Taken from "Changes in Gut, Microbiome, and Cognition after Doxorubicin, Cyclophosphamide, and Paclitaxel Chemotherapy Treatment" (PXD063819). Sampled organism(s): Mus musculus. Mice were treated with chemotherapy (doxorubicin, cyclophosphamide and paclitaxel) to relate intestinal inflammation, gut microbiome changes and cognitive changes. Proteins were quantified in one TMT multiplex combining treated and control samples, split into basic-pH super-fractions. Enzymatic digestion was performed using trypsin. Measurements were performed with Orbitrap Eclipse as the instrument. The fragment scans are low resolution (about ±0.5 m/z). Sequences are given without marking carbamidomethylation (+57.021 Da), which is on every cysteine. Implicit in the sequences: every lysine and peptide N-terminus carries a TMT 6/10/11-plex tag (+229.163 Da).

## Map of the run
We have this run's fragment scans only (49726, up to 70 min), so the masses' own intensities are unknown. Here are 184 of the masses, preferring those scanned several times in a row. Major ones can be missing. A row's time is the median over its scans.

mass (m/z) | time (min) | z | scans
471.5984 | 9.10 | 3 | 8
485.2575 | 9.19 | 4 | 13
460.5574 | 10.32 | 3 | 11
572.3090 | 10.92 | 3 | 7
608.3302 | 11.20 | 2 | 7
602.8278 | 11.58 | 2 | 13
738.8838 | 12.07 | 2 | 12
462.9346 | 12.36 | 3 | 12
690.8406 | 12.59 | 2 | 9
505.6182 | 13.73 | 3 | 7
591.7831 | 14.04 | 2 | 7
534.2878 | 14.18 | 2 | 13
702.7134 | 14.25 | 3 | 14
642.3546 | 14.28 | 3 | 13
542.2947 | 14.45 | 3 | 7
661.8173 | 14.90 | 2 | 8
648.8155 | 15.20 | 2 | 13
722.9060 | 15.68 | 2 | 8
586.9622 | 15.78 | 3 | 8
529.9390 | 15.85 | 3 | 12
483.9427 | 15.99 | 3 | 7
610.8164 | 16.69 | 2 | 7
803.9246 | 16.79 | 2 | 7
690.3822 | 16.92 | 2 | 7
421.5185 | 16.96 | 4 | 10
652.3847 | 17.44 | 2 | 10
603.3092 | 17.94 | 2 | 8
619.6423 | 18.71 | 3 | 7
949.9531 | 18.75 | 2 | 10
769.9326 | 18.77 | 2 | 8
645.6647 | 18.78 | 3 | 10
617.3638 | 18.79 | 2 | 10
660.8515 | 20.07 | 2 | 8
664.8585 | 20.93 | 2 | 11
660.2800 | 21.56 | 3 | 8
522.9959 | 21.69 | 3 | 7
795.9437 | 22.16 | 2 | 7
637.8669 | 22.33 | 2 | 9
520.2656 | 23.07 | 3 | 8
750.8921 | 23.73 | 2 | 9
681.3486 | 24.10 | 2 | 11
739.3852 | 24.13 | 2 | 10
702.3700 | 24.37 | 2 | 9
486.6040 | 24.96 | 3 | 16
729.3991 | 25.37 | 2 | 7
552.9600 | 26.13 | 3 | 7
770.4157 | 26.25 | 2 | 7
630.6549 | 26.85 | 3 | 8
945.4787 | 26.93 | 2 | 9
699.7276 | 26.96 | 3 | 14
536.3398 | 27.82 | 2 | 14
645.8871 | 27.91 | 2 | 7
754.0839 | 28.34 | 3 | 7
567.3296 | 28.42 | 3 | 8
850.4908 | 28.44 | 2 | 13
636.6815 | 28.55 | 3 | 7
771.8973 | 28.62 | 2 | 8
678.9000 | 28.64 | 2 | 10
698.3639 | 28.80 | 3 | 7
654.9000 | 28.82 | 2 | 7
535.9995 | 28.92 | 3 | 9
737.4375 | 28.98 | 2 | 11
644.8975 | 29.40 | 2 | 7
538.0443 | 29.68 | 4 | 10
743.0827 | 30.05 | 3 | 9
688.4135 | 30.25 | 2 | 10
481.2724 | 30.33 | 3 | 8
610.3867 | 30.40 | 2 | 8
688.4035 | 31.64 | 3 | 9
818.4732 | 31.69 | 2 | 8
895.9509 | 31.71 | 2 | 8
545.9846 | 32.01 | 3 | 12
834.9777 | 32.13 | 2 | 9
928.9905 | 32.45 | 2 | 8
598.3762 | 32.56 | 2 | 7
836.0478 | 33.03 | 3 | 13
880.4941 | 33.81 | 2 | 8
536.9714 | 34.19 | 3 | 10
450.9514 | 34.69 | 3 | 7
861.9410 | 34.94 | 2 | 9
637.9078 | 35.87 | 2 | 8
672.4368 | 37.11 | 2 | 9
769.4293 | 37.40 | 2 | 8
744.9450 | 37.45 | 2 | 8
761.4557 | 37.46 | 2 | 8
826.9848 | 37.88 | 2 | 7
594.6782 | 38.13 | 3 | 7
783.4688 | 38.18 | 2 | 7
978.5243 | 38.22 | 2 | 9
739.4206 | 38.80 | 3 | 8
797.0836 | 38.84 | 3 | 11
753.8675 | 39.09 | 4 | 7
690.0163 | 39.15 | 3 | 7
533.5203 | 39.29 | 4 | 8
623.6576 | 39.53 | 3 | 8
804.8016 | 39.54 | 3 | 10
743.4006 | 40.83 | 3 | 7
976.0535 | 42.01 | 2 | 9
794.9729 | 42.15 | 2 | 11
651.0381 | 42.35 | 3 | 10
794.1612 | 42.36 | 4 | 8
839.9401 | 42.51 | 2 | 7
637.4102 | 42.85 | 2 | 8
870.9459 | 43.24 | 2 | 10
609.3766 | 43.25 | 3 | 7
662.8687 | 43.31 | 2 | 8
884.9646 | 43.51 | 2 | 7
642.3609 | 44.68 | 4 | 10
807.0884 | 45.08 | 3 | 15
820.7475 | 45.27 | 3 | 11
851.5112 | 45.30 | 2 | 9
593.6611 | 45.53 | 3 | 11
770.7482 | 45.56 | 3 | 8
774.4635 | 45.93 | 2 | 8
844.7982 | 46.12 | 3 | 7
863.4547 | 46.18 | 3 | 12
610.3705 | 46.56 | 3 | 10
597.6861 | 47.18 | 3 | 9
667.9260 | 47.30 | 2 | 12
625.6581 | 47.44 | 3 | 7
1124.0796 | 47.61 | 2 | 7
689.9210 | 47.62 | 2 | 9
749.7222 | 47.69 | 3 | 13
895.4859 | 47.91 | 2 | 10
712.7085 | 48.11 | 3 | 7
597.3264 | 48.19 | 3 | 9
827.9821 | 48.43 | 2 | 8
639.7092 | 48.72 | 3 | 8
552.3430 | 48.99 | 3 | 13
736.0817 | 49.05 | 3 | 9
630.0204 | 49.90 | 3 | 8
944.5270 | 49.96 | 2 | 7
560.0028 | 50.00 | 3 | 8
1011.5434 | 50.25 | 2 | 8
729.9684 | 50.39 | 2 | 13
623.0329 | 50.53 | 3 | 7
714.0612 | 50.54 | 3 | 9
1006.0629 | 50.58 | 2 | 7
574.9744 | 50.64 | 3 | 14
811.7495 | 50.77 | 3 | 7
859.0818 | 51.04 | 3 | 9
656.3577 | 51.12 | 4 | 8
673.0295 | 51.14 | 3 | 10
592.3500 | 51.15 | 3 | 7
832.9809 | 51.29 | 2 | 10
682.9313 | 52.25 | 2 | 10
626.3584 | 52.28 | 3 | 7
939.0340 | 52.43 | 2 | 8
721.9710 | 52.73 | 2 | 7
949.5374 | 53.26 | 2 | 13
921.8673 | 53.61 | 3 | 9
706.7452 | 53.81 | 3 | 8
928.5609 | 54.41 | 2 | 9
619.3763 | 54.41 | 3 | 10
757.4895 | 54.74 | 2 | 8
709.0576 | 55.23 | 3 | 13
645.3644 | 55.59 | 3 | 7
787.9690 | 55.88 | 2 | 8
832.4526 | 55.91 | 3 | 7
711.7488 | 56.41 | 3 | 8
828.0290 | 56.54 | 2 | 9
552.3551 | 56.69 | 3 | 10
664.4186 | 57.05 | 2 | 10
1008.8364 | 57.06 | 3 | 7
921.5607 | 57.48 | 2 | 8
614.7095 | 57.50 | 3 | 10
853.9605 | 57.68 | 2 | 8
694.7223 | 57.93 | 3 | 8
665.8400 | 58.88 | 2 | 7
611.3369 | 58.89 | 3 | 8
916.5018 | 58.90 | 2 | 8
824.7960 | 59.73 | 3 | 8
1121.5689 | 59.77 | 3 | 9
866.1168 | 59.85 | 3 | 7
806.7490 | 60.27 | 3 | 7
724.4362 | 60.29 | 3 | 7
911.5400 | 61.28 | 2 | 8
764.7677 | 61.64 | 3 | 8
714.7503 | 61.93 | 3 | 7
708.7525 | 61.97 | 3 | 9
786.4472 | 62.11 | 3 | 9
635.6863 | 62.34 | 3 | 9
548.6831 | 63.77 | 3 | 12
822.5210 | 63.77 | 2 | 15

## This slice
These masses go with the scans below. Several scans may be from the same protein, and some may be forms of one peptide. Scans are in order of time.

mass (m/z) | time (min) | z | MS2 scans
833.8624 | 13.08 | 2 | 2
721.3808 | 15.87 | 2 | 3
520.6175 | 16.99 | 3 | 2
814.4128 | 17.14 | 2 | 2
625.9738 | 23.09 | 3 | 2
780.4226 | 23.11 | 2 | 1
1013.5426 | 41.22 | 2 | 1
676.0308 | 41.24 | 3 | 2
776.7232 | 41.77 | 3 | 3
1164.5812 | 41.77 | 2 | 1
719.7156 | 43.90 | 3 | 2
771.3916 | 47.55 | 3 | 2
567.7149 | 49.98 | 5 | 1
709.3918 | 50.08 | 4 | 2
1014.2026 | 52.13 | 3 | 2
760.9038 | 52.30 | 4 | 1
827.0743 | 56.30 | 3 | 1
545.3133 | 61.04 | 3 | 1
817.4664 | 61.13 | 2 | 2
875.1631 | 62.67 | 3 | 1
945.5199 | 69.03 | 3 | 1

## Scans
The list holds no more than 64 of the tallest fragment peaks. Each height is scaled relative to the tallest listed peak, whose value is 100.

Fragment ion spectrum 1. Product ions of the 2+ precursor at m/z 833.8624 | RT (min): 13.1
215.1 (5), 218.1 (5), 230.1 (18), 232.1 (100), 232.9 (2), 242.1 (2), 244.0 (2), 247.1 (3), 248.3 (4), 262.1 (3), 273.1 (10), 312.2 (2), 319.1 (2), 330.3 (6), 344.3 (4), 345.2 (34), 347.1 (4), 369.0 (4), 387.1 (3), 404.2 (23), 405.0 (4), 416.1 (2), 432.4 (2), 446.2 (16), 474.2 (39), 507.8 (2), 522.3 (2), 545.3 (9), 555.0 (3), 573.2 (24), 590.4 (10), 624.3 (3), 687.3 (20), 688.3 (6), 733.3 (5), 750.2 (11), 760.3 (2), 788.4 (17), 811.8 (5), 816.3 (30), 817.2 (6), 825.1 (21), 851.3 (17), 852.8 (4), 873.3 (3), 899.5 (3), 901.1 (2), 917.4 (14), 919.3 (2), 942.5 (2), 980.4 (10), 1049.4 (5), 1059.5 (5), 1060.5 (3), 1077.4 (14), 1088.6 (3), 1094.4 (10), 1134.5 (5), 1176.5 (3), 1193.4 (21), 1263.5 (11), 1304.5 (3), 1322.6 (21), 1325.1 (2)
Sequence: DEVNETCGEGDGR (very strong)
Protein: Arf-GAP with GTPase, ANK repeat and PH domain-containing protein 1 (Agap1, Q8BXK8)
Labelled peaks:
215.1 y2-NH3
232.1 y2
345.2 b1
347.1 y3
387.1 y4-NH3
404.2 y4
446.2 a2
474.2 b2
545.3 a3
573.2 b3 or y6-NH3
590.4 y6
687.3 b4
688.3 b4 isotope
733.3 y7-NH3
750.2 y7
788.4 a5
816.3 b5
817.2 b5 isotope
825.1 precursor-H2O 2+
851.3 y8
899.5 b6-H2O
917.4 b6
980.4 y9
1049.4 a7
1059.5 b7-H2O
1077.4 b7
1094.4 y10
1134.5 b8
1176.5 y11-NH3
1193.4 y11
1263.5 b9
1304.5 y12-H2O
1322.6 y12

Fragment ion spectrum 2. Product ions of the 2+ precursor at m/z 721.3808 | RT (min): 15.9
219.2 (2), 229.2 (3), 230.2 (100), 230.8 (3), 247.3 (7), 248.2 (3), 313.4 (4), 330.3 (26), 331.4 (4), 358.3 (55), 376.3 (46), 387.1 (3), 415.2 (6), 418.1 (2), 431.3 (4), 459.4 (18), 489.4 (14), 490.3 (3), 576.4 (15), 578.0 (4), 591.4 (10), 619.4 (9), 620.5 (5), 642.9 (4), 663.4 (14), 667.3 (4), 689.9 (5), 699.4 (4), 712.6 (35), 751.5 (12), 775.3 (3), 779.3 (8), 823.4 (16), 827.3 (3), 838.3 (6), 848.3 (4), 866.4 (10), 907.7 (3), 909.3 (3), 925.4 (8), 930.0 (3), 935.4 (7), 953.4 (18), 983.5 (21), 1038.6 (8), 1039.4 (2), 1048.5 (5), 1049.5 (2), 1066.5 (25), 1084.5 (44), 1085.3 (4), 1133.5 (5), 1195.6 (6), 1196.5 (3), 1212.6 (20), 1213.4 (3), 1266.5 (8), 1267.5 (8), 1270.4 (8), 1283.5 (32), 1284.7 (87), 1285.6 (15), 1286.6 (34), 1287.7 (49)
Sequence: QTCCSSLK (very strong)
Protein: Integrin alpha-1 (Itga1, Q3V3R4)
Labelled peaks:
330.3 a1
358.3 b1 or y1-H2O
376.3 y1
431.3 a2
459.4 b2
489.4 y2
490.3 y2 isotope
576.4 y3
591.4 a3
619.4 b3
663.4 y4
712.6 precursor-H2O 2+
779.3 b4
823.4 y5
838.3 a5
848.3 b5-H2O
866.4 b5
925.4 a6
935.4 b6-H2O
953.4 b6
983.5 y6
1048.5 b7-H2O
1066.5 b7
1084.5 y7

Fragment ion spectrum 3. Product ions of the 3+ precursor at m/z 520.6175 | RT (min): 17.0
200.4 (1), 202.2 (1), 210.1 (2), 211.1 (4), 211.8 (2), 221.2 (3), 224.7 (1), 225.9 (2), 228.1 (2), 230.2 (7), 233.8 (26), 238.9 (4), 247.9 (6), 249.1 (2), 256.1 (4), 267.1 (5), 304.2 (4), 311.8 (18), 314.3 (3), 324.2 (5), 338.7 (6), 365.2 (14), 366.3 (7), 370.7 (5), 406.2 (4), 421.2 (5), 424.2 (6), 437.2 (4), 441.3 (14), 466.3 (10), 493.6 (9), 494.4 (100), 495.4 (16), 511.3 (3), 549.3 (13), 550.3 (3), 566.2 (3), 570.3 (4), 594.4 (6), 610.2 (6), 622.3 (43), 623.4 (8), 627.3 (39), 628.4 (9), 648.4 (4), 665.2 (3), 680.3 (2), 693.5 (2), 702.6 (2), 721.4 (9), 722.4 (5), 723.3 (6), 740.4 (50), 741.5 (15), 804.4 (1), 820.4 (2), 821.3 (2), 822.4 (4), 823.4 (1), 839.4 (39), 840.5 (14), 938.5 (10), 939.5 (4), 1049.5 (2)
Sequence: TYQVVLGEHER (very strong)
Protein: Chymotrypsin-like elastase family member 3B (Cela3b, Q9CQ52)
Labelled peaks:
221.2 y3 2+
304.2 y2
311.8 b3 2+
314.3 y5 2+
370.7 y6 2+
424.2 y3-NH3
441.3 y3
466.3 a2
494.4 b2
495.4 b2 isotope
570.3 y4
594.4 a3
622.3 b3
623.4 b3 isotope
627.3 y5
628.4 y5 isotope
721.4 b4
740.4 y6
741.5 y6 isotope
820.4 b5
839.4 y7
840.5 y7 isotope
938.5 y8
939.5 y8 isotope

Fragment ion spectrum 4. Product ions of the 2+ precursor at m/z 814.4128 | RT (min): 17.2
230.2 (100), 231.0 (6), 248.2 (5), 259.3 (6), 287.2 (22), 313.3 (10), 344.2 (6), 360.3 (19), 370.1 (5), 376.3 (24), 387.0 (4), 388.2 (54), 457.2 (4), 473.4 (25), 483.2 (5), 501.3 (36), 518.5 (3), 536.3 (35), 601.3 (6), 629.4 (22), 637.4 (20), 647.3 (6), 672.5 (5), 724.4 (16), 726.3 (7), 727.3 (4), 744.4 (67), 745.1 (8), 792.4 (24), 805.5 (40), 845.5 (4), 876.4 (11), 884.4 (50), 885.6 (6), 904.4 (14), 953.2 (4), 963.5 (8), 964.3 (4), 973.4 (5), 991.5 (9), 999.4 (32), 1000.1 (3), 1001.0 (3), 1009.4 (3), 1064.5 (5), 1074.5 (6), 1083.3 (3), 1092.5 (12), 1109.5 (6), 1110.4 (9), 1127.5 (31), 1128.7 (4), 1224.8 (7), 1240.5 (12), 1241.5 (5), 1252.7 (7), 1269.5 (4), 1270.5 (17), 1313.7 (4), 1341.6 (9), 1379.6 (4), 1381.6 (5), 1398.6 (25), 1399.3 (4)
Sequence: GTIQDCSTCK (very strong)
Protein: Integrin alpha-1 (Itga1, Q3V3R4)
Labelled peaks:
259.3 a1
287.2 b1
360.3 a2
370.1 b2-H2O
376.3 y1
388.2 b2
473.4 a3
483.2 b3-H2O
501.3 b3
536.3 y2
601.3 a4
629.4 b4
637.4 y3
724.4 y4
726.3 b5-H2O
727.3 b5-H2O isotope
744.4 b5
805.5 precursor-H2O 2+
876.4 a6
884.4 y5
885.6 y5 isotope
904.4 b6
963.5 a7
973.4 b7-H2O
991.5 b7
999.4 y6
1064.5 a8
1074.5 b8-H2O
1092.5 b8
1109.5 y7-H2O
1110.4 y7-NH3
1127.5 y7
1128.7 y7 isotope
1240.5 y8
1241.5 y8 isotope
1252.7 b9
1341.6 y9

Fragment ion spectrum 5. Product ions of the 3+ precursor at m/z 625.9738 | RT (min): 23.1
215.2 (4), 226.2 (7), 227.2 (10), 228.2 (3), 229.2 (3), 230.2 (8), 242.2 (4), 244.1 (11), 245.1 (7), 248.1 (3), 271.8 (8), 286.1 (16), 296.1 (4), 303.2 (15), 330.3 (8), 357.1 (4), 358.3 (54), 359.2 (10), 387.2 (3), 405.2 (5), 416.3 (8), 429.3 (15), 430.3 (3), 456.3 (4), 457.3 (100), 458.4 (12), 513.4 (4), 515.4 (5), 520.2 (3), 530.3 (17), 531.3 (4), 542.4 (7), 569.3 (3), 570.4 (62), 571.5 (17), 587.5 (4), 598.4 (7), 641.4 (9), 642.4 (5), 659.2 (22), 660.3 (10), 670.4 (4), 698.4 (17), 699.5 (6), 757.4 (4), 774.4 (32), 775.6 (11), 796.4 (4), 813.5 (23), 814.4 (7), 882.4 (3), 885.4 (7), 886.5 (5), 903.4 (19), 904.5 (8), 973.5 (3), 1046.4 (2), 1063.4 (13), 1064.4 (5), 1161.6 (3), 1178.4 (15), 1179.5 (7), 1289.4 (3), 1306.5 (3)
Sequence: QVIQDCEDENIQR (very strong)
Protein: Integrin alpha-1 (Itga1, Q3V3R4)
Labelled peaks:
286.1 y2-NH3 or b3 2+
303.2 y2
330.3 a1 or y5 2+
358.3 b1
359.2 b1 isotope
416.3 y3
429.3 a2
457.3 b2
458.4 b2 isotope
513.4 y4-NH3
530.3 y4
531.3 y4 isotope
542.4 a3
570.4 b3
571.5 b3 isotope
641.4 y5-H2O
659.2 y5
660.3 y5 isotope
670.4 a4
698.4 b4
699.5 b4 isotope
757.4 y6-NH3
774.4 y6
775.6 y6 isotope
796.4 b5-NH3
813.5 b5
814.4 b5 isotope
885.4 y7-H2O
886.5 y7-H2O isotope
903.4 y7
904.5 y7 isotope
973.5 b6
1046.4 y8-NH3
1063.4 y8
1064.4 y8 isotope
1178.4 y9
1179.5 y9 isotope
1306.5 y10

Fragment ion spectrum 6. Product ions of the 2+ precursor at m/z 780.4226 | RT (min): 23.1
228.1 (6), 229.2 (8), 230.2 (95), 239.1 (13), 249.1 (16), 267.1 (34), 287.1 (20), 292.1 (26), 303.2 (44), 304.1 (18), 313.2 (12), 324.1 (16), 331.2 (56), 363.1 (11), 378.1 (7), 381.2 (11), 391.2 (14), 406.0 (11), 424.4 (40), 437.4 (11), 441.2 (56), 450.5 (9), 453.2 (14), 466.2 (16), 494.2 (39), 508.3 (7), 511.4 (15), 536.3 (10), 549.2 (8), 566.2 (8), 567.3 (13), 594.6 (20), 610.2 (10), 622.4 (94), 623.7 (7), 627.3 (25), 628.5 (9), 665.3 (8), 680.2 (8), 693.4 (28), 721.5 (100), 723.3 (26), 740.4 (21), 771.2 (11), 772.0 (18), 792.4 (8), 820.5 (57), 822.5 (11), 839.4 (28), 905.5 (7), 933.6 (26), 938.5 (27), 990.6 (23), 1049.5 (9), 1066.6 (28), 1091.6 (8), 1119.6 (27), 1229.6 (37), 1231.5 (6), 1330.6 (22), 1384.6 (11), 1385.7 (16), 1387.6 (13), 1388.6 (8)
Same neutral mass as scan 3, in a different charge state, but 6 min later. Shared peaks include that scan's b3, b4, b5, y3, y5, y6, y7 and y8.
Sequence: TYQVVLGEHER (very strong)
Protein: Chymotrypsin-like elastase family member 3B (Cela3b, Q9CQ52)
Labelled peaks:
287.1 y2-NH3
303.2 a1
331.2 b1
441.2 y3
466.2 a2
494.2 b2
622.4 b3
627.3 y5
693.4 a4 or b10 2+
721.5 b4
740.4 y6
771.2 precursor-H2O 2+
792.4 a5
820.5 b5
839.4 y7
905.5 a6
933.6 b6
938.5 y8
990.6 b7
1049.5 y9-NH3
1066.6 y9
1091.6 a8
1119.6 b8
1229.6 y10
1385.7 b10

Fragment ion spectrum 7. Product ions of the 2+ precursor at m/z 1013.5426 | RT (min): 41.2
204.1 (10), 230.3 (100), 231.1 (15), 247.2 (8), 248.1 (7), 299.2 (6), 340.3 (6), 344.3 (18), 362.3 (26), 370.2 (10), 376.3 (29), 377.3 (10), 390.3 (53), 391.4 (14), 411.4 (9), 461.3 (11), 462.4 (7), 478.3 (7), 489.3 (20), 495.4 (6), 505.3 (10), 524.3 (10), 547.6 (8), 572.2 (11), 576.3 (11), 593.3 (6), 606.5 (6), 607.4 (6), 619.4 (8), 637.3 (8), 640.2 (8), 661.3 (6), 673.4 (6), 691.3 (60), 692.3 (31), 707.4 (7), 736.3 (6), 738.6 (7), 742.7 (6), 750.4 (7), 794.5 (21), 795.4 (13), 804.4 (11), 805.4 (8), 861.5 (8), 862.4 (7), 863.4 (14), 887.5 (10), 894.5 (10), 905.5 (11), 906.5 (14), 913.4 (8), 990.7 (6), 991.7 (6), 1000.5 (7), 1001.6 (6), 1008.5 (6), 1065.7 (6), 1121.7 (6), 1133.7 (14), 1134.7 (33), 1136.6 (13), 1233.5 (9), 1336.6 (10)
Sequence: CVSDLTLDVSTTEK (very strong)
Protein: Integrin alpha-1 (Itga1, Q3V3R4)
Labelled peaks:
362.3 a1
376.3 y1
377.3 y1 isotope
390.3 b1
391.4 b1 isotope
461.3 a2
489.3 b2
505.3 y2
576.3 b3
606.5 y3
673.4 b4-H2O
691.3 b4
692.3 b4 isotope
707.4 y4
794.5 y5
795.4 y5 isotope
804.4 b5
887.5 b6-H2O
905.5 b6
1000.5 b7-H2O
1008.5 y7
1121.7 y8
1133.7 b8

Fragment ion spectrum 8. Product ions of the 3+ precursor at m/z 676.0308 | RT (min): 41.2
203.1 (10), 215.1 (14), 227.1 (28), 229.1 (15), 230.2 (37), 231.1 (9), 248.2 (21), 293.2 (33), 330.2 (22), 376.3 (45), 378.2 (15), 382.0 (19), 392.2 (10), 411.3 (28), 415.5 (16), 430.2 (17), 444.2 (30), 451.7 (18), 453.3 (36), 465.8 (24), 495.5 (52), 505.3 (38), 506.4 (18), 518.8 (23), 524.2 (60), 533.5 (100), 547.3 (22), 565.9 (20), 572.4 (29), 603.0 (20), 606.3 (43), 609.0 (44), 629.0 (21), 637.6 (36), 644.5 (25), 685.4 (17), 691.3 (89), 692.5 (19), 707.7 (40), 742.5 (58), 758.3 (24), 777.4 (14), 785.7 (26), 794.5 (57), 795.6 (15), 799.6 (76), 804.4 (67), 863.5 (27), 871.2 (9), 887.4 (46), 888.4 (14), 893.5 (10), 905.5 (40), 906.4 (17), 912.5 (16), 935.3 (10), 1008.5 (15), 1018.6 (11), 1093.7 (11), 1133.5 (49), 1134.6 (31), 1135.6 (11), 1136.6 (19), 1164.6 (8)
The same neutral mass as scan 7, in a different charge state and at about the same time. Shared peaks include that scan's b5, b6, b8, y1, y2, y3, y5 and y7.
Sequence: CVSDLTLDVSTTEK (very strong)
Protein: Integrin alpha-1 (Itga1, Q3V3R4)
Labelled peaks:
376.3 y1
505.3 y2
603.0 y9-H2O 2+
606.3 y3
691.3 b4
692.5 b4 isotope
794.5 y5
795.6 y5 isotope
804.4 b5
887.4 b6-H2O
888.4 b6-H2O isotope
893.5 y6
905.5 b6
906.4 b6 isotope
1008.5 y7
1018.6 b7
1133.5 b8
1134.6 b8 isotope

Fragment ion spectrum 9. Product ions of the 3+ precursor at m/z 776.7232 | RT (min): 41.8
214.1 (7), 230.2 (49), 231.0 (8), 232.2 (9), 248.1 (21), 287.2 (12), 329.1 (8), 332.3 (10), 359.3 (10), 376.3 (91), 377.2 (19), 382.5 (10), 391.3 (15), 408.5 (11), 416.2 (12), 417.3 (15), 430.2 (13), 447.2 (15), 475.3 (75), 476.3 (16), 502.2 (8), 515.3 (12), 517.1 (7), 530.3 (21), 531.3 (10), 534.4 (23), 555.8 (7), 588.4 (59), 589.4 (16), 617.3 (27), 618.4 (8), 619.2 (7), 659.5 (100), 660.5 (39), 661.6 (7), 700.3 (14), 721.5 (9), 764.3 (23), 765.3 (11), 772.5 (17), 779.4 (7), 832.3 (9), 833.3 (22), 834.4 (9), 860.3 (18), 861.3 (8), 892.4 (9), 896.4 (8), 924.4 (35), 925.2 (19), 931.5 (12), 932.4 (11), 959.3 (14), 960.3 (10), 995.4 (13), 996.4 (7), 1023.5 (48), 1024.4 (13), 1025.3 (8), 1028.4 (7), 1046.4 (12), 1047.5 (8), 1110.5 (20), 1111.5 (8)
Sequence: WNSM(+15.99)CVSCGNDIALVK (very strong)
Protein: Chymotrypsin-like elastase family member 3B (Cela3b, Q9CQ52)
Labelled peaks:
376.3 y1
377.2 y1 isotope
416.2 b1
475.3 y2
476.3 y2 isotope
502.2 a2
530.3 b2
555.8 b7 2+
588.4 y3
589.4 y3 isotope
617.3 b3
618.4 b3 isotope
659.5 y4
660.5 y4 isotope
721.5 b10 2+
764.3 b4
765.3 b4 isotope
772.5 y5
896.4 a5
924.4 b5
925.2 b5 isotope
995.4 a6
1023.5 b6
1024.4 b6 isotope
1110.5 b7
1111.5 b7 isotope

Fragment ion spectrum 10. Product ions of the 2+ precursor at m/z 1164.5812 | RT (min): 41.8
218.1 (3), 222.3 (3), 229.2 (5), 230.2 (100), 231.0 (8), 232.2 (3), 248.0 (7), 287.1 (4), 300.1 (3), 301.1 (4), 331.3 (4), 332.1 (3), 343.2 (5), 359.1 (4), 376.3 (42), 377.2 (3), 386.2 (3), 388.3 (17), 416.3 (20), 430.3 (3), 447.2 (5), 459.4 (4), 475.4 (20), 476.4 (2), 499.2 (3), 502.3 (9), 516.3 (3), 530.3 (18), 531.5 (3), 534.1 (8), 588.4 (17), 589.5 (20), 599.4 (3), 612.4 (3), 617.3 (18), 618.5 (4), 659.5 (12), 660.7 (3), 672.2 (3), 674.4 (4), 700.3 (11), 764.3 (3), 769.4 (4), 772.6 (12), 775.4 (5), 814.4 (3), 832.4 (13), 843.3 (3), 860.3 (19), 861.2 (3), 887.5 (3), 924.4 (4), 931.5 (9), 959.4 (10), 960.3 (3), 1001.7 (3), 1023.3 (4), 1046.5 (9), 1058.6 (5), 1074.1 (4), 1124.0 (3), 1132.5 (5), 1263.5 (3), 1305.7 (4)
The same neutral mass as scan 9, in a different charge state and at about the same time. The peaks in common include that scan's b4, b5, b6, y1, y2, y3, y4 and y5.
Sequence: WNSM(+15.99)CVSCGNDIALVK (very strong)
Protein: Chymotrypsin-like elastase family member 3B (Cela3b, Q9CQ52)
Labelled peaks:
376.3 y1
377.2 y1 isotope
388.3 a1
416.3 b1
475.4 y2
476.4 y2 isotope
502.3 a2
530.3 b2
531.5 b2 isotope
588.4 y3
599.4 b3-H2O
617.3 b3
659.5 y4
764.3 b4
772.6 y5
887.5 y6
924.4 b5
1001.7 y7
1023.3 b6
1058.6 y8
1305.7 y10

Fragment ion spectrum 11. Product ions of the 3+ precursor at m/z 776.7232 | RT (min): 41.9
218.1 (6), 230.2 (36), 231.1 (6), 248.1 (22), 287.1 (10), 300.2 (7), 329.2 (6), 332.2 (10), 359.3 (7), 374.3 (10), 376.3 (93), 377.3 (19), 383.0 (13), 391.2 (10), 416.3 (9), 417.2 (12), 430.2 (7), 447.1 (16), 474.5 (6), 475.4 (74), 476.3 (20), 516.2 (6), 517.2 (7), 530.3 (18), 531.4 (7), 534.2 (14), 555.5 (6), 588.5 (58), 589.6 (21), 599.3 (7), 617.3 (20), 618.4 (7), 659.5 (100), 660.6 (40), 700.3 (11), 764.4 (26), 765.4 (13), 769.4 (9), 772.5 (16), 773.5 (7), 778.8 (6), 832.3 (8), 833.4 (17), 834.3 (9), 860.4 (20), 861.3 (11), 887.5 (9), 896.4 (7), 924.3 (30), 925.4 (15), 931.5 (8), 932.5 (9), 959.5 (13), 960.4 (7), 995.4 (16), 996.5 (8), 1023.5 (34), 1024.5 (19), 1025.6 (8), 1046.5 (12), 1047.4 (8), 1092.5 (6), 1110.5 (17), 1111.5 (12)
The same precursor as scan 9 and at about the same time. Shared peaks include scan 9's b5, b6, b7, y1, y2, y3, y4 and y5.
Sequence: WNSM(+15.99)CVSCGNDIALVK (very strong)
Protein: Chymotrypsin-like elastase family member 3B (Cela3b, Q9CQ52)
Labelled peaks:
359.3 y1-NH3
376.3 y1
377.3 y1 isotope
416.3 b1
475.4 y2
476.3 y2 isotope
530.3 b2
531.4 b2 isotope
588.5 y3
589.6 y3 isotope
599.3 b3-H2O
617.3 b3
618.4 b3 isotope
659.5 y4
660.6 y4 isotope
764.4 b4
765.4 b4 isotope
772.5 y5
773.5 y5 isotope
778.8 b11 2+
887.5 y6
924.3 b5
925.4 b5 isotope
995.4 a6
1023.5 b6
1024.5 b6 isotope
1092.5 b7-H2O
1110.5 b7
1111.5 b7 isotope

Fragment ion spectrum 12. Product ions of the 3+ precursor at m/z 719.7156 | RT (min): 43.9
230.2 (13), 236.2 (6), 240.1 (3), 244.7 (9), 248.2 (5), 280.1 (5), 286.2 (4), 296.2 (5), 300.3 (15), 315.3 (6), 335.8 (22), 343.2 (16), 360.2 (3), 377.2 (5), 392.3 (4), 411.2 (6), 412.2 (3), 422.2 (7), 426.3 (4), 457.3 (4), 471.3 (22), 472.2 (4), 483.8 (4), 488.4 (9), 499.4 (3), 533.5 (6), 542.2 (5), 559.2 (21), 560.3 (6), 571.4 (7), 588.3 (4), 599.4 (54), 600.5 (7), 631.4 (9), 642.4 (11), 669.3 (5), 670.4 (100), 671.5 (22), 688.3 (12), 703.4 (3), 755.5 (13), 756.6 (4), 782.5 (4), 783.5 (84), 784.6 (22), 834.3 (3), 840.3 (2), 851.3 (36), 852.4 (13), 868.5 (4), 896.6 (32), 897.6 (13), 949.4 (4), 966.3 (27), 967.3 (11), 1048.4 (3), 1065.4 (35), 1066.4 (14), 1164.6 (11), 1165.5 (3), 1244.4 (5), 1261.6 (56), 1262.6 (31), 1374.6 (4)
Sequence: LQQALLPVVDYEHCSR (very strong)
Protein: Chymotrypsin-like elastase family member 3B (Cela3b, Q9CQ52)
Labelled peaks:
280.1 y4 2+
300.3 b3 2+
315.3 a1
335.8 b4 2+ or y5-H2O 2+
343.2 b1
422.2 y3
426.3 y6 2+
471.3 b2
472.2 b2 isotope
483.8 y7 2+
533.5 y8 2+
542.2 y4-NH3
559.2 y4
560.3 y4 isotope
571.4 a3
599.4 b3
600.5 b3 isotope
631.4 y10 2+
642.4 a4
670.4 b4
671.5 b4 isotope
688.3 y5
755.5 a5
783.5 b5
784.6 b5 isotope
834.3 y6-NH3
851.3 y6
852.4 y6 isotope
896.6 b6
897.6 b6 isotope
949.4 y7-NH3
966.3 y7
967.3 y7 isotope
1048.4 y8-NH3
1065.4 y8
1066.4 y8 isotope
1164.6 y9
1165.5 y9 isotope
1261.6 y10
1262.6 y10 isotope
1374.6 y11

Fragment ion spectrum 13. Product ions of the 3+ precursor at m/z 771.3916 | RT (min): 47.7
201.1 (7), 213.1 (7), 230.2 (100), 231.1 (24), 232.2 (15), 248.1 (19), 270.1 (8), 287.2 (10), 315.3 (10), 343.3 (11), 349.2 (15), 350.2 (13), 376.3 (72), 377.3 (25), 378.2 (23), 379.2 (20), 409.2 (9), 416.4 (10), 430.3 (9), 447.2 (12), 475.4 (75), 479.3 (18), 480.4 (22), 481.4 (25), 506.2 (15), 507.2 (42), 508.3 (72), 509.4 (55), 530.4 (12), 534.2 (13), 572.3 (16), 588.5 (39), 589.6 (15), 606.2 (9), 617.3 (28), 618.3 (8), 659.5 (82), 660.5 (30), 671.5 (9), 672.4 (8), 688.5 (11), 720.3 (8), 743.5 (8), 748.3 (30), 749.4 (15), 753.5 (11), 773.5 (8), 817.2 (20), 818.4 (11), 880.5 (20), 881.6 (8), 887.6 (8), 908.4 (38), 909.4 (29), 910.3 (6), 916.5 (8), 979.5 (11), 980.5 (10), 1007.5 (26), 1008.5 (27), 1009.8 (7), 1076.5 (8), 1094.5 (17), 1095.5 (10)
Compared with scan 9, this peptide measures about 15.99 Da lighter. Shared peaks include that scan's b1, b3, y1, y2, y3 and y4. Moved by the same mass: scan 9's b4 to 748.3, b5 to 908.4, b6 to 1007.5, b7 to 1094.5.
Sequence: WNSMCVSCGNDIALVK (very strong)
Protein: Chymotrypsin-like elastase family member 3B (Cela3b, Q9CQ52)
Labelled peaks:
376.3 y1
377.3 y1 isotope
416.4 b1
475.4 y2
588.5 y3
589.6 y3 isotope
617.3 b3
618.3 b3 isotope
659.5 y4
660.5 y4 isotope
720.3 a4
748.3 b4
749.4 b4 isotope
887.6 y6
908.4 b5
979.5 a6
1007.5 b6
1076.5 b7-H2O
1094.5 b7
1095.5 b7 isotope

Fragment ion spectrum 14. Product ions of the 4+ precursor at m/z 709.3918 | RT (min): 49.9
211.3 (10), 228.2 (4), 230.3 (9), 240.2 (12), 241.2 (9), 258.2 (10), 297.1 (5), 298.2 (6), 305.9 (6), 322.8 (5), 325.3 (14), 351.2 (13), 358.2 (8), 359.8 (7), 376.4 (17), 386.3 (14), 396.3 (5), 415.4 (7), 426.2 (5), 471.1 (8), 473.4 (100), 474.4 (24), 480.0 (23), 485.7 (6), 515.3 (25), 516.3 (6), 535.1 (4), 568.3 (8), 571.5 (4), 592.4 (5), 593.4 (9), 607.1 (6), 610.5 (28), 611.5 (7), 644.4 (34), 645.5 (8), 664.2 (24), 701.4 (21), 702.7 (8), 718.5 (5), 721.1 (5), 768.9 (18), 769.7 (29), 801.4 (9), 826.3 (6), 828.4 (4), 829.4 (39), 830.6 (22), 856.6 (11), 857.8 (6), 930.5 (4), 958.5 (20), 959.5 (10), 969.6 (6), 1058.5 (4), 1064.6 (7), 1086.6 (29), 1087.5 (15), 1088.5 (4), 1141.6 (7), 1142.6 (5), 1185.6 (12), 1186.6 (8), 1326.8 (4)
Sequence: GVEEGQEQVIPINAGDLFVHPK (very strong)
Protein: Chymotrypsin-like elastase family member 3B (Cela3b, Q9CQ52)
Labelled peaks:
258.2 b3 2+
305.9 y3 2+
351.2 b5 2+
376.4 y1
386.3 b2
473.4 y2
474.4 y2 isotope
515.3 b3
516.3 b3 isotope
571.5 y8 2+
592.4 y3-H2O
593.4 y3-NH3 or b9 2+
607.1 y9 2+
610.5 y3
611.5 y3 isotope
644.4 b4
645.5 b4 isotope
701.4 b5
768.9 y12 2+
801.4 a6
829.4 b6
830.6 b6 isotope
856.6 y5
958.5 b7
959.5 b7 isotope
969.6 y6
1086.6 b8
1087.5 b8 isotope
1141.6 y8
1142.6 y8 isotope
1185.6 b9
1186.6 b9 isotope
1326.8 y10

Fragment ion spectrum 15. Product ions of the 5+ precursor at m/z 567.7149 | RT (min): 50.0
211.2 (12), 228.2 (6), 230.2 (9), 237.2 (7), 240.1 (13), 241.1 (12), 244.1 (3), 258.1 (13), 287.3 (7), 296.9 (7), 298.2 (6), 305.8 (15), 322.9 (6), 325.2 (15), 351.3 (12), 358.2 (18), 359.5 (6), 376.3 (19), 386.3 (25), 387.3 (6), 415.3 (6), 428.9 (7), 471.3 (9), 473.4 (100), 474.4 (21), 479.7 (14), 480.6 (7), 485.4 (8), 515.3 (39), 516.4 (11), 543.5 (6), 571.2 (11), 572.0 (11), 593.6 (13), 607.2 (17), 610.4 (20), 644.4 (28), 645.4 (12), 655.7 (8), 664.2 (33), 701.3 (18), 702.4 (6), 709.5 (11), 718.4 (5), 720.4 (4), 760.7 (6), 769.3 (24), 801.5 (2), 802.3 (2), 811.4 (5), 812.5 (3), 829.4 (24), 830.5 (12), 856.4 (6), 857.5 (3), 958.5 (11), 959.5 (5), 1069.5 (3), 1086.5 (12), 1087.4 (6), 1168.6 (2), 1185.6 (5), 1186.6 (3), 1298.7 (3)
Same neutral mass as scan 14, at another charge and at about the same time. Recurring here: scan 14's b9, y1, y2, y3, y3 2+, y5, y9 2+ and y12 2+.
Sequence: GVEEGQEQVIPINAGDLFVHPK (very strong)
Protein: Chymotrypsin-like elastase family member 3B (Cela3b, Q9CQ52)
Labelled peaks:
237.2 y2 2+
287.3 b1
305.8 y3 2+
351.3 b5 2+
358.2 a2 or y1-H2O
376.3 y1
386.3 b2
387.3 b2 isotope
428.9 y5 2+
473.4 y2
474.4 y2 isotope
479.7 b7 2+
485.4 y6 2+
515.3 b3
516.4 b3 isotope
607.2 y9 2+
610.4 y3
644.4 b4
645.4 b4 isotope
664.2 y10 2+
701.3 b5
702.4 b5 isotope
709.5 y4
720.4 y11 2+
769.3 y12 2+
801.5 a6
811.4 b6-H2O
812.5 b6-H2O isotope
829.4 b6
830.5 b6 isotope
856.4 y5
857.5 y5 isotope
958.5 b7
959.5 b7 isotope
1069.5 b8-NH3
1086.5 b8
1087.4 b8 isotope
1168.6 b9-NH3
1185.6 b9
1186.6 b9 isotope
1298.7 b10

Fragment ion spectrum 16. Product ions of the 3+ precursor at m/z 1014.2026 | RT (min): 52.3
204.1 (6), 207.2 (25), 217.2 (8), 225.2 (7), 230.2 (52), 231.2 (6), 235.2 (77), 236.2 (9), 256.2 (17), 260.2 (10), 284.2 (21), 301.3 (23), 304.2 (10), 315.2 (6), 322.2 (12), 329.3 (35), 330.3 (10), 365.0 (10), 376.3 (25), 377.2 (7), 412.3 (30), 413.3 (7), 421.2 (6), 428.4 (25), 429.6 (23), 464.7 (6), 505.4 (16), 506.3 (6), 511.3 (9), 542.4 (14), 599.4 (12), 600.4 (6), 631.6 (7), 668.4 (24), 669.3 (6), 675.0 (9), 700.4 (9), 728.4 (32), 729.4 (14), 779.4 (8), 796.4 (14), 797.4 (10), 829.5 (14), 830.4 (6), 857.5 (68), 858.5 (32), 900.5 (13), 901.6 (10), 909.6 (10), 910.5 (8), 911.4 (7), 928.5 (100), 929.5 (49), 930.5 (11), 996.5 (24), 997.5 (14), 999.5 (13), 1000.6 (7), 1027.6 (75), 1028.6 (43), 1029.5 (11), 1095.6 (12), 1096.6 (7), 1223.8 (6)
Sequence: VVNGEEAVPHSWPWQVSLQYEK (very strong)
Protein: Chymotrypsin-like elastase family member 3B (Cela3b, Q9CQ52)
Labelled peaks:
301.3 a1
329.3 b1
365.0 b5 2+
376.3 y1
377.2 y1 isotope
428.4 b2
505.4 y2
506.3 y2 isotope
542.4 b3
599.4 b4
600.4 b4 isotope
631.6 b10 2+
668.4 y3
669.3 y3 isotope
675.0 b11 2+
700.4 a5
728.4 b5
729.4 b5 isotope
779.4 y4-NH3
796.4 y4
829.5 a6
857.5 b6
858.5 b6 isotope
900.5 a7 or b14-H2O 2+
909.6 y5
928.5 b7
929.5 b7 isotope
996.5 y6
997.5 y6 isotope
999.5 a8
1027.6 b8
1028.6 b8 isotope
1095.6 y7
1096.6 y7 isotope
1223.8 y8

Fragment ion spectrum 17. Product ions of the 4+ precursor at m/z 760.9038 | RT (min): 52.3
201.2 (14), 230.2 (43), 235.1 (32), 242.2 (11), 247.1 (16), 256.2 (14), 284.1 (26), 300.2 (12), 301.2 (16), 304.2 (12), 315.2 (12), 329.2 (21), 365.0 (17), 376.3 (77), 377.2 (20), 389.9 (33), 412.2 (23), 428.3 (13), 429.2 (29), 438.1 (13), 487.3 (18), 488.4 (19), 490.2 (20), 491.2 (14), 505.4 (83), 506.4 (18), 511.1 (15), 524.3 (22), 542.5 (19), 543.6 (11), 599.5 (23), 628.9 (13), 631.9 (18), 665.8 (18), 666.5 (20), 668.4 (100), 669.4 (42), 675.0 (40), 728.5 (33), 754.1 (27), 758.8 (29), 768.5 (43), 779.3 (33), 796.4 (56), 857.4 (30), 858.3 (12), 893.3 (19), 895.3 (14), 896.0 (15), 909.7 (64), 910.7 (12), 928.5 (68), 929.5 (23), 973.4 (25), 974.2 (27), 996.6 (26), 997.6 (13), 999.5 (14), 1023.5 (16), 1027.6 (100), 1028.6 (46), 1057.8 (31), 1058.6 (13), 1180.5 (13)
Same neutral mass as scan 16, in a different charge state and at about the same time. Shared peaks include that scan's b7, b8, b11 2+, y1, y2, y3, y4 and y6.
Sequence: VVNGEEAVPHSWPWQVSLQYEK (very strong)
Protein: Chymotrypsin-like elastase family member 3B (Cela3b, Q9CQ52)
Labelled peaks:
301.2 a1
329.2 b1
376.3 y1
377.2 y1 isotope
428.3 b2
505.4 y2
506.4 y2 isotope
524.3 b3-H2O
599.5 b4
668.4 y3
669.4 y3 isotope
675.0 b11 2+
728.5 b5
754.1 y10 2+
796.4 y4
857.4 b6
858.3 b6 isotope
909.7 b14 2+ or y5
928.5 b7
929.5 b7 isotope
973.4 b15 2+
996.6 y6
997.6 y6 isotope
1027.6 b8
1028.6 b8 isotope

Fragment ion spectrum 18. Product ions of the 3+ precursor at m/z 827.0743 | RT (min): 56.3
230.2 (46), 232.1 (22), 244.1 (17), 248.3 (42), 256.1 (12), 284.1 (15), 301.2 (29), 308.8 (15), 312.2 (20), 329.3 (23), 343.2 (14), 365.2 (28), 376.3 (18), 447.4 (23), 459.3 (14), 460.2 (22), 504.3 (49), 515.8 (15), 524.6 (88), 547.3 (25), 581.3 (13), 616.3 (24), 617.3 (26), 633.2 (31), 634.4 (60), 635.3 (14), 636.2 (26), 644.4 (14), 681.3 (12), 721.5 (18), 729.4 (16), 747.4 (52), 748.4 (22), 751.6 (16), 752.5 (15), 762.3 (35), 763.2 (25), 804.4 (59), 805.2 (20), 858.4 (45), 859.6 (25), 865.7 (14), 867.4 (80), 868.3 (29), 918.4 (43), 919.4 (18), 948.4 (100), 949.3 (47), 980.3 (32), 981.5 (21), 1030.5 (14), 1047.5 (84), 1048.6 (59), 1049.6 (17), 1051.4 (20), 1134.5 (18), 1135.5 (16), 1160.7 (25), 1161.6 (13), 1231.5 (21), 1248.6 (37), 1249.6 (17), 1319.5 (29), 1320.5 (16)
Sequence: VMSSIGNELANSVWEEGSQGR (very strong)
Protein: Arf-GAP with GTPase, ANK repeat and PH domain-containing protein 1 (Agap1, Q8BXK8)
Labelled peaks:
232.1 y2
301.2 a1
329.3 b1
343.2 y3-NH3
447.4 y4
460.2 b2
504.3 y5
547.3 b3
633.2 y6
634.4 b4
635.3 b4 isotope
729.4 b5-H2O
747.4 b5
748.4 b5 isotope
762.3 y7
804.4 b6
805.2 b6 isotope
867.4 y16 2+
918.4 b7
919.4 b7 isotope
948.4 y8
949.3 y8 isotope
1030.5 b8-NH3 or y9-NH3
1047.5 b8 or y9
1134.5 y10
1135.5 y10 isotope
1160.7 b9
1161.6 b9 isotope
1231.5 y11-NH3 or b10
1248.6 y11
1249.6 y11 isotope
1319.5 y12
1320.5 y12 isotope

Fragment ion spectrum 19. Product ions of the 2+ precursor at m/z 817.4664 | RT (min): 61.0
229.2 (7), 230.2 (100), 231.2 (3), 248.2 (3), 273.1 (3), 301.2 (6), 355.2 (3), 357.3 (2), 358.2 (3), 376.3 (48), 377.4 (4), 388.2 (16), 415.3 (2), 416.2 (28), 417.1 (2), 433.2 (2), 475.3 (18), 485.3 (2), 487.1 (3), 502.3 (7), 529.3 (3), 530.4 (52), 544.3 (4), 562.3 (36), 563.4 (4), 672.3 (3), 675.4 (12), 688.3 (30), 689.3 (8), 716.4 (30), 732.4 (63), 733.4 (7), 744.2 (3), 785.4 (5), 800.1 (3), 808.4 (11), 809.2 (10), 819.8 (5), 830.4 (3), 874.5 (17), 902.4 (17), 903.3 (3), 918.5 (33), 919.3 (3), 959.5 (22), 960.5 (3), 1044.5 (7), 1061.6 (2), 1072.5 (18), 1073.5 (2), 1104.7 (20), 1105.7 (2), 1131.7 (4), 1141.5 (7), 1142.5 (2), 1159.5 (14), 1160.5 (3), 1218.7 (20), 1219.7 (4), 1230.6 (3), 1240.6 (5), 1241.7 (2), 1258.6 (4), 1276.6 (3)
Sequence: WNWWGLSVK (very strong)
Protein: Chymotrypsin-like elastase family member 3B (Cela3b, Q9CQ52)
Labelled peaks:
376.3 y1
377.4 y1 isotope
388.2 a1
416.2 b1
417.1 b1 isotope
475.3 y2
502.3 a2
530.4 b2
562.3 y3
563.4 y3 isotope
675.4 y4
688.3 a3
716.4 b3
732.4 y5
733.4 y5 isotope
808.4 precursor-H2O 2+
874.5 a4
902.4 b4
903.3 b4 isotope
918.5 y6
919.3 y6 isotope
959.5 b5
960.5 b5 isotope
1044.5 a6
1072.5 b6
1073.5 b6 isotope
1104.7 y7
1105.7 y7 isotope
1131.7 a7
1141.5 b7-H2O
1159.5 b7
1160.5 b7 isotope
1218.7 y8
1219.7 y8 isotope
1230.6 a8
1240.6 b8-H2O
1258.6 b8

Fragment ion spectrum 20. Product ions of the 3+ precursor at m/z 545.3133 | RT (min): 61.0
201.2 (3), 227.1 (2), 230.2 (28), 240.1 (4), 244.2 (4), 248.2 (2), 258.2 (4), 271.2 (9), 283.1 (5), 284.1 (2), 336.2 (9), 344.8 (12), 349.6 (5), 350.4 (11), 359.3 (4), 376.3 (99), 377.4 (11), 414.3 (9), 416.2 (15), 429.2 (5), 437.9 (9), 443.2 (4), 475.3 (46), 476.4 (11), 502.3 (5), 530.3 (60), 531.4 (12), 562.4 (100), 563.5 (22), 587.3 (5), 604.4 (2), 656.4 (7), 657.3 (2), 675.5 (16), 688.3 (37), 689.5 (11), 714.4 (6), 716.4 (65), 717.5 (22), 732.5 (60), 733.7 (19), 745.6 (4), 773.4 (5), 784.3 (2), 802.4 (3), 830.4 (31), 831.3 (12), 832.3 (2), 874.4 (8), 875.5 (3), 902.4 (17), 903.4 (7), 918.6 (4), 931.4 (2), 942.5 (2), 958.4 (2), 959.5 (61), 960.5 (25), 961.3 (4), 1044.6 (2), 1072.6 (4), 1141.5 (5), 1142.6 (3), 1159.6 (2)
The same neutral mass as scan 19, at another charge and at about the same time. The peaks in common include scan 19's b6, b7, y1, y2, y3, y4, y5 and y6.
Sequence: WNWWGLSVK (very strong)
Protein: Chymotrypsin-like elastase family member 3B (Cela3b, Q9CQ52)
Labelled peaks:
359.3 y1-NH3
376.3 y1
377.4 y1 isotope
416.2 b1
475.3 y2
476.4 y2 isotope
502.3 a2
530.3 b2
531.4 b2 isotope
562.4 y3
563.5 y3 isotope
675.5 y4
688.3 a3
714.4 y5-H2O
716.4 b3
717.5 b3 isotope
732.5 y5
733.7 y5 isotope
902.4 b4
903.4 b4 isotope
918.6 y6
942.5 b5-NH3
959.5 b5
960.5 b5 isotope
1072.6 b6
1141.5 b7-H2O
1159.6 b7

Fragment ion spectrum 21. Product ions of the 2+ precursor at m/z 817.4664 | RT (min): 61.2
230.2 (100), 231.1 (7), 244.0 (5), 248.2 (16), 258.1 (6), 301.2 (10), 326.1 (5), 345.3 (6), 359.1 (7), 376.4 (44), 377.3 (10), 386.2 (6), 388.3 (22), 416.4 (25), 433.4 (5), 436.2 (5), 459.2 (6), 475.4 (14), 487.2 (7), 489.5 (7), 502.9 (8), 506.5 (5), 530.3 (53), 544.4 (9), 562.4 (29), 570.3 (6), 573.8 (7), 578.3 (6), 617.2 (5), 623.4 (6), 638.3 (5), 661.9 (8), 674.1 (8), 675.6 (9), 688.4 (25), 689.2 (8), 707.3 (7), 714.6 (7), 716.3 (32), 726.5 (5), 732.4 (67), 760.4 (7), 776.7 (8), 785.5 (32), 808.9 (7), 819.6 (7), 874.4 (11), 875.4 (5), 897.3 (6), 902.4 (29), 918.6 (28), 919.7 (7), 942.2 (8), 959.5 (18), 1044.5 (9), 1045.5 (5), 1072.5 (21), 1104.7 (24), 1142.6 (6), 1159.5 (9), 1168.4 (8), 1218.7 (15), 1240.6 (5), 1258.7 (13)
Same precursor as scan 19 and at about the same time. Shared peaks include that scan's y1, y2, y3, y4, y5, y6, y7 and y8.
Sequence: WNWWGLSVK (very strong)
Protein: Chymotrypsin-like elastase family member 3B (Cela3b, Q9CQ52)
Labelled peaks:
376.4 y1
377.3 y1 isotope
388.3 a1
416.4 b1
475.4 y2
530.3 b2
544.4 y3-H2O
562.4 y3
675.6 y4
688.4 a3
714.6 y5-H2O
716.3 b3
732.4 y5
874.4 a4
902.4 b4
918.6 y6
919.7 y6 isotope
959.5 b5
1044.5 a6
1072.5 b6
1104.7 y7
1142.6 b7-NH3
1159.5 b7
1218.7 y8
1240.6 b8-H2O
1258.7 b8

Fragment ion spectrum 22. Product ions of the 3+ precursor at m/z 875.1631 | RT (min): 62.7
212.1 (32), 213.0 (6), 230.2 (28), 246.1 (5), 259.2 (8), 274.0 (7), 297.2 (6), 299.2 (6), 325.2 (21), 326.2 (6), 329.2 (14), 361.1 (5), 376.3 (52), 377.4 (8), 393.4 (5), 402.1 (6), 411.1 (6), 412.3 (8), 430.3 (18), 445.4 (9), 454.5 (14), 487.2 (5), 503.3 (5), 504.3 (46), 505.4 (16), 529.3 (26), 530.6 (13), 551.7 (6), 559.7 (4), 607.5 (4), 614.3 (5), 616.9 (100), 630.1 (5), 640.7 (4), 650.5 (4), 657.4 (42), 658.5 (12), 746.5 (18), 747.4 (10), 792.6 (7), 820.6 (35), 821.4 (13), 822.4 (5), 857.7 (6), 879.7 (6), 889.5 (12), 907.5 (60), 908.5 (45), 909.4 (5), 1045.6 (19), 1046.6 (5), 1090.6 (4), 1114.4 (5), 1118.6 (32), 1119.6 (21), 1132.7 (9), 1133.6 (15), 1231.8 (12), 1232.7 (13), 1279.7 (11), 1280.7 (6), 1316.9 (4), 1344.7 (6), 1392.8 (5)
Sequence: TVVQYSPNLIFSGIEEIQK (very strong)
Protein: Integrin alpha-1 (Itga1, Q3V3R4)
Labelled peaks:
376.3 y1
377.4 y1 isotope
412.3 b2-H2O
430.3 b2
454.5 b6 2+
504.3 y2
505.4 y2 isotope
529.3 b3
607.5 b9-H2O 2+
657.4 b4
658.5 b4 isotope
746.5 y4
747.4 y4 isotope
820.6 b5
821.4 b5 isotope
889.5 b6-H2O
907.5 b6
908.5 b6 isotope
1045.6 y7
1046.6 y7 isotope
1090.6 a8
1118.6 b8
1119.6 b8 isotope
1132.7 y8
1231.8 b9
1279.7 y9
1280.7 y9 isotope
1344.7 b10
1392.8 y10

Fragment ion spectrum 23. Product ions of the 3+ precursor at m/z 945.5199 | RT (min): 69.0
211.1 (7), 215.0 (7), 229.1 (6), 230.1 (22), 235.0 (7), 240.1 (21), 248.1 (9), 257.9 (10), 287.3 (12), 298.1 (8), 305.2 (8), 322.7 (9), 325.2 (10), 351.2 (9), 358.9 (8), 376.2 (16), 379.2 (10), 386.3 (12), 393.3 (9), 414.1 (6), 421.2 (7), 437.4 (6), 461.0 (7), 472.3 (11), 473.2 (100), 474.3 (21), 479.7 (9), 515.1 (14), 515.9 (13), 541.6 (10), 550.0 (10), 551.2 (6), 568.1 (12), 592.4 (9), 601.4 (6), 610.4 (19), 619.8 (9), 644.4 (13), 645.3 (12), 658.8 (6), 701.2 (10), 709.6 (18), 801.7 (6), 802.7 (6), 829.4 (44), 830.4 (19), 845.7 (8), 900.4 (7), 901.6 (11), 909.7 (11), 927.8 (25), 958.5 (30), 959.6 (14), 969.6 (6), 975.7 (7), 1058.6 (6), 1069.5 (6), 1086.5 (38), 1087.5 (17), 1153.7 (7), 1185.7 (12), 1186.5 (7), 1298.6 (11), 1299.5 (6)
The same neutral mass as scan 14, in a different charge state, but 19 min later. Recurring here: that scan's b6, b7, b8, b9, y1, y2, y3 and y6.
Sequence: GVEEGQEQVIPINAGDLFVHPK (very strong)
Protein: Chymotrypsin-like elastase family member 3B (Cela3b, Q9CQ52)
Labelled peaks:
287.3 b1
376.2 y1
386.3 b2
473.2 y2
474.3 y2 isotope
592.4 y3-H2O
610.4 y3
644.4 b4
701.2 b5
709.6 y4
829.4 b6
830.4 b6 isotope
958.5 b7
959.6 b7 isotope
969.6 y6
1069.5 b8-NH3
1086.5 b8
1087.5 b8 isotope
1185.7 b9
1298.6 b10
1299.5 b10 isotope

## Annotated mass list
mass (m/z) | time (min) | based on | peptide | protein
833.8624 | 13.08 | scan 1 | DEVNETCGEGDGR | Agap1
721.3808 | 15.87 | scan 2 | QTCCSSLK | Itga1
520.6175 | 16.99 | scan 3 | TYQVVLGEHER | Cela3b
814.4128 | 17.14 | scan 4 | GTIQDCSTCK | Itga1
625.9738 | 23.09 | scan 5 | QVIQDCEDENIQR | Itga1
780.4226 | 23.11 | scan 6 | TYQVVLGEHER | Cela3b
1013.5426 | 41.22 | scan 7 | CVSDLTLDVSTTEK | Itga1
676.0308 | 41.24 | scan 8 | CVSDLTLDVSTTEK | Itga1
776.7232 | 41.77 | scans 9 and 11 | WNSM(+15.99)CVSCGNDIALVK | Cela3b
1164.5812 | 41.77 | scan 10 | WNSM(+15.99)CVSCGNDIALVK | Cela3b
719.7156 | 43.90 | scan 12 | LQQALLPVVDYEHCSR | Cela3b
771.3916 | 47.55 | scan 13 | WNSMCVSCGNDIALVK | Cela3b
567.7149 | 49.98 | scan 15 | GVEEGQEQVIPINAGDLFVHPK | Cela3b
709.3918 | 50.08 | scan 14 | GVEEGQEQVIPINAGDLFVHPK | Cela3b
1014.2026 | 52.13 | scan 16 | VVNGEEAVPHSWPWQVSLQYEK | Cela3b
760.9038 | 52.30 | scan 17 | VVNGEEAVPHSWPWQVSLQYEK | Cela3b
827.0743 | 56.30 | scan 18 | VMSSIGNELANSVWEEGSQGR | Agap1
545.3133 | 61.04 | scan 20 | WNWWGLSVK | Cela3b
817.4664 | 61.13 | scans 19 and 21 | WNWWGLSVK | Cela3b
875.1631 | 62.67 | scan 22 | TVVQYSPNLIFSGIEEIQK | Itga1
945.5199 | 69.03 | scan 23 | GVEEGQEQVIPINAGDLFVHPK | Cela3b

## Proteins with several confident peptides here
- Scans 1 and 18: 2 peptides of Arf-GAP with GTPase, ANK repeat and PH domain-containing protein 1 (Agap1, Q8BXK8). These scans cover residues 676-696 and 758-770 of its 857 residues.
- Scans 2, 4, 5, 7, 8 and 22: 5 peptides of Integrin alpha-1 (Itga1, Q3V3R4). These scans cover residues 292-304, 546-553, 813-826, 856-874 and 1057-1066 of its 1179 residues.
- Scans 3, 6, 9, 10, 11, 12, 13, 14, 15, 16, 17, 19, 20, 21 and 23: 6 peptides of Chymotrypsin-like elastase family member 3B (Cela3b, Q9CQ52). These scans cover residues 28-49, 79-127 and 174-198 of its 269 residues.